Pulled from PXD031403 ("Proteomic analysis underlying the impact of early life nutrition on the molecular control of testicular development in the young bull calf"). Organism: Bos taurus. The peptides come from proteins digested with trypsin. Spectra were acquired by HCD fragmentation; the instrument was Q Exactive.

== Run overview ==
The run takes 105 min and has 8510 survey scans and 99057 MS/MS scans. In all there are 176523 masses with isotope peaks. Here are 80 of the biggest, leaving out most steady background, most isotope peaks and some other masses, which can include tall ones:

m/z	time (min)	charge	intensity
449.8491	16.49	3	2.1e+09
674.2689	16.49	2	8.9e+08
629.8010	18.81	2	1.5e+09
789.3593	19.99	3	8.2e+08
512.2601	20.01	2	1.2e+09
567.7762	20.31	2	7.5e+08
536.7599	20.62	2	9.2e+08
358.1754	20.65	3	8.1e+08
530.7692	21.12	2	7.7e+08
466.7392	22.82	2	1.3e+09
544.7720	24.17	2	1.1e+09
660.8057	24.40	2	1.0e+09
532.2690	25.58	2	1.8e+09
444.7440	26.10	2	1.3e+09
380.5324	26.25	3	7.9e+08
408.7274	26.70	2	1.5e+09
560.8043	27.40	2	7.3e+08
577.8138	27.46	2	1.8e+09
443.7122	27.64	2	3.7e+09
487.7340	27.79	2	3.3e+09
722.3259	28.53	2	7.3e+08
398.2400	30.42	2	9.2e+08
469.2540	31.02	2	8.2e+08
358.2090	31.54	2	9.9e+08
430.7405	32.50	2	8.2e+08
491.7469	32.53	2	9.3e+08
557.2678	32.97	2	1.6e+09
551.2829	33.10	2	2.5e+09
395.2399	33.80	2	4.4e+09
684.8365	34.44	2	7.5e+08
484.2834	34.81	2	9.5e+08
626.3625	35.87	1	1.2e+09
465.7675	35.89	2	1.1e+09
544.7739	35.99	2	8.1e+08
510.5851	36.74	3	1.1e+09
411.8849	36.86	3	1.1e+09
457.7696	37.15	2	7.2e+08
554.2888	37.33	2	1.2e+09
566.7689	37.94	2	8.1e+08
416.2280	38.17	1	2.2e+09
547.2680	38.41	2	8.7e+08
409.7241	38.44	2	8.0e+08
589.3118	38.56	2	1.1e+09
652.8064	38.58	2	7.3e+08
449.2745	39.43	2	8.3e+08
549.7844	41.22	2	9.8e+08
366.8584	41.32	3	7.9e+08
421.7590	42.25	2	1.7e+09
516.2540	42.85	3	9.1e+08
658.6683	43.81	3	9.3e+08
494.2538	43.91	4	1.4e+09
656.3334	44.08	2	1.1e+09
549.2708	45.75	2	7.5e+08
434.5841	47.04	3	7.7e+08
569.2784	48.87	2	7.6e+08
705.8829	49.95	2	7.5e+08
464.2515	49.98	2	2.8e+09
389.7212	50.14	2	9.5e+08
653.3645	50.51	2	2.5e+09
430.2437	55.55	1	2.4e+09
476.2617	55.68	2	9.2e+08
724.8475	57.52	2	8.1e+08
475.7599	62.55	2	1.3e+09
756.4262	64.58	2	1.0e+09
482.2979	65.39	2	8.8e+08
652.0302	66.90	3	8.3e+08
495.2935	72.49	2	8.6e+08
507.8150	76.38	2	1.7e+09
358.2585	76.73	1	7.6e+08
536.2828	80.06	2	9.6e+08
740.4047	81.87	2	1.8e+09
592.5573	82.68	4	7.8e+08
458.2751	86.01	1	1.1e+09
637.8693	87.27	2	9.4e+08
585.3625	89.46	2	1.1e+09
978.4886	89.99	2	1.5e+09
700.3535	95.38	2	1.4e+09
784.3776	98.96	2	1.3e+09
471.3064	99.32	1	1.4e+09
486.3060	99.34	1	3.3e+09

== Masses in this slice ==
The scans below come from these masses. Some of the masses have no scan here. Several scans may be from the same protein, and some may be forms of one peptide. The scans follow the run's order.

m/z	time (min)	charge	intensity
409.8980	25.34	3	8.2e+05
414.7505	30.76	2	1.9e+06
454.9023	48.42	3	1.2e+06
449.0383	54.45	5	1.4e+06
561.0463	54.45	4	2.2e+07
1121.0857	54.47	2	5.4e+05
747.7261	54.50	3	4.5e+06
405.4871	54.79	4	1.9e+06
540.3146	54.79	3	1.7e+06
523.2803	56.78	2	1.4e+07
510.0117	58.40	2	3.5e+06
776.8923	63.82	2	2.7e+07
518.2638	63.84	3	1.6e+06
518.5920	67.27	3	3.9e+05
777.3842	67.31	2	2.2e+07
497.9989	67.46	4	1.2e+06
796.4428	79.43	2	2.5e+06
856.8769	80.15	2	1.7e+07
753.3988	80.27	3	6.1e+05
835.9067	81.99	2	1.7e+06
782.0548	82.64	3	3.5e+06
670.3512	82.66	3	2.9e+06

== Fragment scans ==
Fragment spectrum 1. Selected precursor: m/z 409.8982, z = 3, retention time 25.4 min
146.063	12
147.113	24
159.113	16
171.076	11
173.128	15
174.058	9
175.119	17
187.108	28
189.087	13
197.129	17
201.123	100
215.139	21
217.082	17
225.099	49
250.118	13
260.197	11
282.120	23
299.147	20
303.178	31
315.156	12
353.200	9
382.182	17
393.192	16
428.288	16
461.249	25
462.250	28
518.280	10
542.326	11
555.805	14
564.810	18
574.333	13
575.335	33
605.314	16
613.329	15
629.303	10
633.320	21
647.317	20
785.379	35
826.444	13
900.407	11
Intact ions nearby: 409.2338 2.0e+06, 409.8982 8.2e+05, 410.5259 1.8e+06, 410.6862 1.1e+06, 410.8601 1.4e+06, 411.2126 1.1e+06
Peak annotations:
y1: 175.119
y2: 303.178
b10-18^2: 518.280
y10-18^2: 555.805
y10^2: 564.810
Possible identities:
1. VGTISPVRDQR	very likely, 90%

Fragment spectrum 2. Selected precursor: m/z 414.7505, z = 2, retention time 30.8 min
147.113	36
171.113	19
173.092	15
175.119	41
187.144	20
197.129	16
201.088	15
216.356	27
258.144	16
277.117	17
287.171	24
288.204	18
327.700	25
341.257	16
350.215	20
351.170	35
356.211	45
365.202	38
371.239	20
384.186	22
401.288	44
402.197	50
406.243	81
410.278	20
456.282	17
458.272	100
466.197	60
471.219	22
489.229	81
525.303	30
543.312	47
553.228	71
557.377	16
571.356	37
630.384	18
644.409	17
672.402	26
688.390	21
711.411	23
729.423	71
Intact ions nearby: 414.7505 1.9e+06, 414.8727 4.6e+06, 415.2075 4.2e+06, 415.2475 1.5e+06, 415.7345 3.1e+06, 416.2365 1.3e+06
Peak annotations:
y1: 175.119
b3: 258.144
y6-18^2: 327.700
y7-18^2: 356.211
y3: 371.239
y4: 458.272
y5: 571.356
y6: 672.402
y7-18: 711.411
y7: 729.423
Possible identities:
1. VGTISPVR	near certain, 99%

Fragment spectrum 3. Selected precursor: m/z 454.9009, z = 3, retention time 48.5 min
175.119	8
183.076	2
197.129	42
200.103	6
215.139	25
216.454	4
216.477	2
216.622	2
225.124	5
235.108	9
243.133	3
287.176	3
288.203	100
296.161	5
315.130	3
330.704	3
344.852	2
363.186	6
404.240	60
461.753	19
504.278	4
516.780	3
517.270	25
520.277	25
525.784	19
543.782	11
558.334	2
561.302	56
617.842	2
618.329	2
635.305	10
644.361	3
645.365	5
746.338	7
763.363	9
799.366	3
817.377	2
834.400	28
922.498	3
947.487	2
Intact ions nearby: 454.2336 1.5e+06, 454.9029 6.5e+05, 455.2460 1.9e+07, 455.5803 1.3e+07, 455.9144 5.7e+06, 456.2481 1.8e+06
Peak annotations:
y1: 175.119
b2-18: 197.129
b2: 215.139
Possible identities:
1. ITEEEMDVLKR	toss-up, 60%

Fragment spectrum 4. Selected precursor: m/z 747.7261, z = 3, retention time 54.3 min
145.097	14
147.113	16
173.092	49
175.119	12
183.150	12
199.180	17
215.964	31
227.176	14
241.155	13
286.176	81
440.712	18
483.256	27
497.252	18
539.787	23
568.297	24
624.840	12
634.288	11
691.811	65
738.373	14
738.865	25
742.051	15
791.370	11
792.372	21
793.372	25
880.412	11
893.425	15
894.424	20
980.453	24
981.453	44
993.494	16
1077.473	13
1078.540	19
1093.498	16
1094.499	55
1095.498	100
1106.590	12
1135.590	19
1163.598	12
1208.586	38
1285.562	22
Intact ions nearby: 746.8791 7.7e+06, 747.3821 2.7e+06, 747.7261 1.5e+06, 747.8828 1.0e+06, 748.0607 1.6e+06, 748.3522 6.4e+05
Peak annotations:
y1: 147.113
b8^2: 440.712
b9^2: 497.252
y10^2: 539.787
y11^2: 568.297
y12^2: 624.840
precursor-17^3: 742.051
b8: 880.412
b9: 993.494
b10: 1106.590
y11: 1135.590
b11: 1163.598
Possible identities:
1. KGEEEHLGILGPQLHANVGDK	very likely, 90%

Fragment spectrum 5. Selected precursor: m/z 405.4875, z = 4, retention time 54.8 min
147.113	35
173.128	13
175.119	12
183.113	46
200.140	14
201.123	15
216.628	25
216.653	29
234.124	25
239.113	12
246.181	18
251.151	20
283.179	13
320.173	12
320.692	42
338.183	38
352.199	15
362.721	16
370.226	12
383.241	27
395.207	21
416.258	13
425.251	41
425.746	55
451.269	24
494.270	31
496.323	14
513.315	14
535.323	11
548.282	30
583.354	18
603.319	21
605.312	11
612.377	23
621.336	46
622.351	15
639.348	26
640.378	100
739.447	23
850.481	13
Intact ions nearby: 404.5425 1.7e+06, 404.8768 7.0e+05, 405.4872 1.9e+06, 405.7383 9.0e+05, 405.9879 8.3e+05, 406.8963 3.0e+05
Peak annotations:
y1: 147.113
a2: 173.128
b2-18: 183.113
b2: 201.123
internal-TH: 239.113
y2: 246.181
internal-HL: 251.151
y5-18^2: 283.179
b6^2: 320.173
y6^2: 320.692
b3: 338.183
internal-THL: 352.199
y7^2: 370.226
y3: 383.241
internal-GSLH: 395.207
y8-18^2: 425.251
y8-17^2: 425.746
b4: 451.269
y4: 496.323
y5: 583.354
b6-18: 621.336
b6: 639.348
y6: 640.378
y7: 739.447
y8-17: 850.481
Possible identities:
1. VTHLSTLQVGSLHVK	near certain, 99%

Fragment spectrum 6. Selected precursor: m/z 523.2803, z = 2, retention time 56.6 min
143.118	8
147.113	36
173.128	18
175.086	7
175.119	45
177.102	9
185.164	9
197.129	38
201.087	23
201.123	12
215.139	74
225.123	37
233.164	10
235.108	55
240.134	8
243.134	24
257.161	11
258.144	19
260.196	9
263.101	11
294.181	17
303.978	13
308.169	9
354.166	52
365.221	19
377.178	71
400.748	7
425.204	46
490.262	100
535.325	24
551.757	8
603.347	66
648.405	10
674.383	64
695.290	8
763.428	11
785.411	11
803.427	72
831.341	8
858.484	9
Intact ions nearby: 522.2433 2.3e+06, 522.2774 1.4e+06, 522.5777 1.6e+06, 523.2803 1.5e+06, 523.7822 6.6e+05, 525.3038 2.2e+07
Peak annotations:
internal-IS-28: 173.128
y1: 175.119
internal-EA: 201.087
internal-IS: 201.123
a2: 215.139
b2-18: 225.123
b2: 243.134
b3-18: 354.166
y3: 377.178
b4-18: 425.204
y4: 490.262
y5: 603.347
y6: 674.383
y7-18: 785.411
y7: 803.427
Possible identities:
1. ELEALISDR	near certain, 99%

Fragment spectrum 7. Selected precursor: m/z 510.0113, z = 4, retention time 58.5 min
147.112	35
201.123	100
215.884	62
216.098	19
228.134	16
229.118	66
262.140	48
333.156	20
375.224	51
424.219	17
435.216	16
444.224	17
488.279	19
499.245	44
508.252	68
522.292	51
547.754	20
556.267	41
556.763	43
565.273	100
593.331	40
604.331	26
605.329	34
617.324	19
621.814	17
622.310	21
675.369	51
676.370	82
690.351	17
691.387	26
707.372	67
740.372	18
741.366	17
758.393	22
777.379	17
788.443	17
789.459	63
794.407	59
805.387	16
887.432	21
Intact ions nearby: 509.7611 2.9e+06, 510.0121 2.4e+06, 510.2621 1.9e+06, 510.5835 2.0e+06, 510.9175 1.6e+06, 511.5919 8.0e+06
Peak annotations:
y1: 147.112
internal-LS: 201.123
internal-NL: 228.134
internal-LD: 229.118
y2: 262.140
internal-NAF: 333.156
y3: 375.224
b7-18^2: 435.216
b7^2: 444.224
b4-18: 499.245
b8^2: 508.252
y4: 522.292
b9-18^2: 556.267
b9-17^2: 556.763
b9^2: 565.273
y5: 593.331
b10^2: 621.814
b10^2 iso1: 622.310
y6-17: 690.351
y6: 707.372
b6-17: 741.366
b6: 758.393
y7-17: 777.379
y7: 794.407
b7: 887.432
Possible identities:
1. ELHHLQEQNLSNAFLDK via the M+1 peak	near certain, 99%

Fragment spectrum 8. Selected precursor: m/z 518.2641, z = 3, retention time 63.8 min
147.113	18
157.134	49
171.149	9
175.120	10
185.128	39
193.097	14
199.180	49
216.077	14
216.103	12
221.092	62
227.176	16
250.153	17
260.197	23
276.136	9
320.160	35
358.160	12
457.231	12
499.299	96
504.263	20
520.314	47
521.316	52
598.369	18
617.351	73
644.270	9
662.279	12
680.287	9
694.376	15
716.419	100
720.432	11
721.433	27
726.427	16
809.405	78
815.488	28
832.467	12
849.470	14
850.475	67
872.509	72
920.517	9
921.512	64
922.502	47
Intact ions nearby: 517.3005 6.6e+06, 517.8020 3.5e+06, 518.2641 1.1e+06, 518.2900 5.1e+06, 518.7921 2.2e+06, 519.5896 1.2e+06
Peak annotations:
y1: 175.120
y4^2: 250.153
b2: 276.136
y4: 499.299
y5: 598.369
b6-18: 662.279
b6: 680.287
y6: 726.427
Possible identities:
1. QFTDSTFQVPVQR	very likely, 90%

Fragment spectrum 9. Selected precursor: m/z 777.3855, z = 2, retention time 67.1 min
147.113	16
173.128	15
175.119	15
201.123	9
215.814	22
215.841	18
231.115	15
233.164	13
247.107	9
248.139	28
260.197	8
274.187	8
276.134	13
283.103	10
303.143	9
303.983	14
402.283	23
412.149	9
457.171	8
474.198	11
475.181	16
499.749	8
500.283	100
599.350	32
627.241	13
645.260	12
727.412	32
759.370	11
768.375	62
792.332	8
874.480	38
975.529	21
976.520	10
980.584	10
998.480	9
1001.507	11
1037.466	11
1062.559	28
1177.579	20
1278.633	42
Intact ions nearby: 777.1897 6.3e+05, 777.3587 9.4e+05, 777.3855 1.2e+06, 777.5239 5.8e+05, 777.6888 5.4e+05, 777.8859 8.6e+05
Against scan 8, the neutral mass is about 0.99 Da heavier. The peaks in common include that scan's b2 and y1. Moved by the same mass: that scan's y4 to 500.283, y5 to 599.350, y6 to 727.412.
Peak annotations:
y1: 175.119
a2: 248.139
b2: 276.134
b4-18: 474.198
b4-17: 475.181
y4: 500.283
y5: 599.350
y6: 727.412
precursor-18^2: 768.375
y7: 874.480
y8: 975.529
b9-17: 1037.466
y9: 1062.559
y10: 1177.579
y11: 1278.633
Possible identities:
1. QFTDSTFQVPVQ[+0.9840]R	very likely, 95%

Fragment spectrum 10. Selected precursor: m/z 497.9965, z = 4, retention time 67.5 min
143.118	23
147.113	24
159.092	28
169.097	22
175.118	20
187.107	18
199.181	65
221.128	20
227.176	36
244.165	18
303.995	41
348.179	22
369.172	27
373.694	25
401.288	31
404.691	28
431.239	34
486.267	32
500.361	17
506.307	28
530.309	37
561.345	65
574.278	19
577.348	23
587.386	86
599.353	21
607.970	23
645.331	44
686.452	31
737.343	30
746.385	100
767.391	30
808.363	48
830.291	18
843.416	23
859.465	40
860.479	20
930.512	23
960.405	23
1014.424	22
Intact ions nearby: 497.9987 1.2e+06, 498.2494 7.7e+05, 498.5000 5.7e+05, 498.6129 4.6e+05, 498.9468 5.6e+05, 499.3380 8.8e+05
Peak annotations:
y1: 147.113
y6^2: 373.694
y3: 431.239
y4: 530.309
y5: 645.331
y6: 746.385
y7: 859.465
y8: 930.512
Possible identities:
1. VNESTHYDLALTDVHFK	very likely, 90%

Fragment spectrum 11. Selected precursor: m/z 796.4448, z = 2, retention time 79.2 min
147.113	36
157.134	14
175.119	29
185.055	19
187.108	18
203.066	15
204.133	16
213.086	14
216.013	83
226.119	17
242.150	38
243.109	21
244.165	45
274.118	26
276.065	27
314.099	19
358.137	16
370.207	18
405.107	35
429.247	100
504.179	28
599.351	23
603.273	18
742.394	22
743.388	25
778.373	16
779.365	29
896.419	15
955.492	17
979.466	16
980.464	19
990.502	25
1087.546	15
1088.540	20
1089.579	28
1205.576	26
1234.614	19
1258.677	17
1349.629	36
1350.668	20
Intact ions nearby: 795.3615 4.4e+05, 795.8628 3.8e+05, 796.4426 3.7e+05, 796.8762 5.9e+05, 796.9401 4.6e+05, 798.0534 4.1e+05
Peak annotations:
y1: 147.113
b2: 242.150
b3: 370.207
Possible identities:
1. IQQLQEVLHDLQK	very likely, 90%

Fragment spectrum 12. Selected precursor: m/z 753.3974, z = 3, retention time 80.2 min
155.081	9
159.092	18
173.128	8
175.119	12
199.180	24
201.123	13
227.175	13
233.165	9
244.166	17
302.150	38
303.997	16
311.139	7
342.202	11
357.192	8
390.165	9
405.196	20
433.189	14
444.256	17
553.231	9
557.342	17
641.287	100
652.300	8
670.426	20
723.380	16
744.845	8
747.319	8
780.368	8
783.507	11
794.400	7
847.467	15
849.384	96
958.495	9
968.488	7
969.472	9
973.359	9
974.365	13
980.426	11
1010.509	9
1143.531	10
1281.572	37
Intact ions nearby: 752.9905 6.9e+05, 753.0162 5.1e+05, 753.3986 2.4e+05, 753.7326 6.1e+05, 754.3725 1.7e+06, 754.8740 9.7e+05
Peak annotations:
y1: 175.119
a2: 201.123
y4: 444.256
y5: 557.342
y6: 670.426
y7: 783.507
b14^2: 794.400
b10: 1143.531
Possible identities:
1. IDRIEESDQGPYAIILAPTR via the M+1 peak	very likely, 90%

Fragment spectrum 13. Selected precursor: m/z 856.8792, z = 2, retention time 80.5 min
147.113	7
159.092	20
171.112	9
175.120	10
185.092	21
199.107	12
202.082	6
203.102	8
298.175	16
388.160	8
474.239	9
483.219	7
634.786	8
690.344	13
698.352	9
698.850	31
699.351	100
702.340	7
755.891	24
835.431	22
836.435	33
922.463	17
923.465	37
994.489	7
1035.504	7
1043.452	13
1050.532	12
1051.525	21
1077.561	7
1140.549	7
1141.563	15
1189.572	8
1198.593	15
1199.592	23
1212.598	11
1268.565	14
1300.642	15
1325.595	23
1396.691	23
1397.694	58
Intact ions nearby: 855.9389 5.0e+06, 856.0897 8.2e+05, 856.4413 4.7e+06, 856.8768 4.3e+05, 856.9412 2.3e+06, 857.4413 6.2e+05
Peak annotations:
imm(W): 159.092
y1: 175.120
b2: 202.082
b3: 388.160
y10^2: 634.786
y8: 1043.452
y10: 1268.565
y11: 1325.595
Possible identities:
1. NSWGPQWGEEGYFR	very likely, 90%

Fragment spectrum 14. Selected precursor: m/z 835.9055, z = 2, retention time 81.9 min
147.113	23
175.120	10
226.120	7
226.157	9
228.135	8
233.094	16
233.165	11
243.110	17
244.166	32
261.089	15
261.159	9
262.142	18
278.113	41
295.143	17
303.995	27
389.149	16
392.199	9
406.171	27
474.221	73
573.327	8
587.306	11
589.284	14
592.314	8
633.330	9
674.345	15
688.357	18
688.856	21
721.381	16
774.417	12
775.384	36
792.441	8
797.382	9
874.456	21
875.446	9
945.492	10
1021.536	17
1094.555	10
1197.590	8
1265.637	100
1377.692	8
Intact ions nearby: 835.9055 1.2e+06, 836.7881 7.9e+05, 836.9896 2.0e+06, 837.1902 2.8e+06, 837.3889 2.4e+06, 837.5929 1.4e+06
Peak annotations:
y1: 147.113
internal-QP: 226.120
internal-NQ: 243.110
b2-17: 261.089
y2: 262.142
b2: 278.113
internal-FF: 295.143
b3-17: 389.149
internal-PFF: 392.199
b3: 406.171
y4: 474.221
y5: 587.306
internal-PFFVT: 592.314
y11^2: 633.330
y6: 674.345
y12-18^2: 688.357
y12-18^2 iso1: 688.856
y7: 775.384
y8: 874.456
y9: 1021.536
b10: 1197.590
y11: 1265.637
Possible identities:
1. YNQPFFVTSLPDDK	near certain, 99%

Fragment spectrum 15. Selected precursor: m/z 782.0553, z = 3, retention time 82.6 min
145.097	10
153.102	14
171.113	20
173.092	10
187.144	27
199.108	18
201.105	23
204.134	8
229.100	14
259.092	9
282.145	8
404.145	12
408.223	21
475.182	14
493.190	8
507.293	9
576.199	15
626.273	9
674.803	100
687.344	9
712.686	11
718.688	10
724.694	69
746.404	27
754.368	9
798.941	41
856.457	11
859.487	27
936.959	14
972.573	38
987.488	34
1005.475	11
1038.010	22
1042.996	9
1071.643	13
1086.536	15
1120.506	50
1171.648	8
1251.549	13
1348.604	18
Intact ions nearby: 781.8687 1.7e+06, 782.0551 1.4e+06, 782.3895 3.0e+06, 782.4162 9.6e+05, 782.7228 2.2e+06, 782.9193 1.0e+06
Peak annotations: nothing assigned
Possible identities: unknown

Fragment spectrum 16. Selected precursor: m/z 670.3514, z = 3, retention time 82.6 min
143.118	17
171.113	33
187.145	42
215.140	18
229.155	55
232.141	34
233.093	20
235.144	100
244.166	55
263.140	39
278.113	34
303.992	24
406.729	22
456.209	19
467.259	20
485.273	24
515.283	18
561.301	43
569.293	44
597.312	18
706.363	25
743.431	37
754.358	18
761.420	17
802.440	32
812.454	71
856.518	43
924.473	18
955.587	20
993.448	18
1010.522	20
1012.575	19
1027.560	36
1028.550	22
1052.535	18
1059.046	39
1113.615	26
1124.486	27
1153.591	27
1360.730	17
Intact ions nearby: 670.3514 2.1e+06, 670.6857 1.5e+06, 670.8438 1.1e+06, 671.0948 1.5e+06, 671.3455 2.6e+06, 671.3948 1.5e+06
Relative to scan 14, this peptide measures about 338.24 Da heavier. Shared peaks include that scan's b2. Shifted by that mass, divided by the ion's charge: that scan's y4 to 812.454 (y7 here), y6 to 1012.575 (y9 here), y7 to 1113.615 (y10 here), y11^2 to 802.440 (y14^2 here).
Peak annotations:
y2: 244.166
b2: 278.113
y7^2: 406.729
internal-PDDK: 456.209
internal-PDDKI: 569.293
y14^2: 802.440
y7: 812.454
y9: 1012.575
y10: 1113.615
Possible identities:
1. YNQPFFVTSLPDDKIPK	very likely, 90%
Further peaks fit a co-eluting peptide: LGGSAVISLEGKPL (2+, m/z 670.89): b2 171.113, y2 229.155, b6 485.273, y7 743.431, y8 856.518, y9 955.587

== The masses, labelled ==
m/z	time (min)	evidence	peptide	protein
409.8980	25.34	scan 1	VGTISPVRDQR	CTSW
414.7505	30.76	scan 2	VGTISPVR	CTSW
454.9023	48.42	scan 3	ITEEEMDVLKR (uncertain)	RAI14, if the peptide is right
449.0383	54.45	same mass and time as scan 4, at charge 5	KGEEEHLGILGPQLHANVGDK	ferroxidase (A0A3Q1NJB1)
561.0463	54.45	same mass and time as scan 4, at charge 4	KGEEEHLGILGPQLHANVGDK	ferroxidase (A0A3Q1NJB1)
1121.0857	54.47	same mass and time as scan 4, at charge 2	KGEEEHLGILGPQLHANVGDK	ferroxidase (A0A3Q1NJB1)
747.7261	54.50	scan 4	KGEEEHLGILGPQLHANVGDK	ferroxidase (A0A3Q1NJB1)
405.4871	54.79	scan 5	VTHLSTLQVGSLHVK	HAGH
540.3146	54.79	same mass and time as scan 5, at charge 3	VTHLSTLQVGSLHVK	HAGH
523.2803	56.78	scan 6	ELEALISDR	PGM1
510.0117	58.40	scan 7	ELHHLQEQNLSNAFLDK via the M+1 peak	ferroxidase (A0A3Q1NJB1)
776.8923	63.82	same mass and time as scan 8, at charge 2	QFTDSTFQVPVQR	ferroxidase (A0A3Q1NJB1)
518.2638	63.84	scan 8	QFTDSTFQVPVQR	ferroxidase (A0A3Q1NJB1)
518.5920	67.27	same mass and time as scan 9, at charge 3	QFTDSTFQVPVQ[+0.9840]R	ferroxidase (A0A3Q1NJB1)
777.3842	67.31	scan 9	QFTDSTFQVPVQ[+0.9840]R	ferroxidase (A0A3Q1NJB1)
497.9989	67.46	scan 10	VNESTHYDLALTDVHFK	TPP2
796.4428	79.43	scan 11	IQQLQEVLHDLQK	RAI14
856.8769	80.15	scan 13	NSWGPQWGEEGYFR	CTSW
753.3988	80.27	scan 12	IDRIEESDQGPYAIILAPTR via the M+1 peak	DDX23
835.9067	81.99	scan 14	YNQPFFVTSLPDDK	TPP2
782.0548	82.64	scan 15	unknown	-
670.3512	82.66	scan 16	YNQPFFVTSLPDDKIPK	TPP2

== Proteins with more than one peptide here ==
- Scans 1, 2 and 13: 3 peptides of Cathepsin W (CTSW, F1MHV4). These scans cover residues 136-146 and 329-342 of its 374 residues.
- Scans 4, 7, 8 and 9: 3 peptides of ferroxidase (CP, A0A3Q1NJB1). These scans cover residues 749-765 and 781-814 of its 1060 residues.
- Scans 10, 14 and 16: 3 peptides of Tripeptidyl-peptidase 2 (TPP2, A5PK39). These scans cover residues 639-655 and 945-961 of its 1249 residues.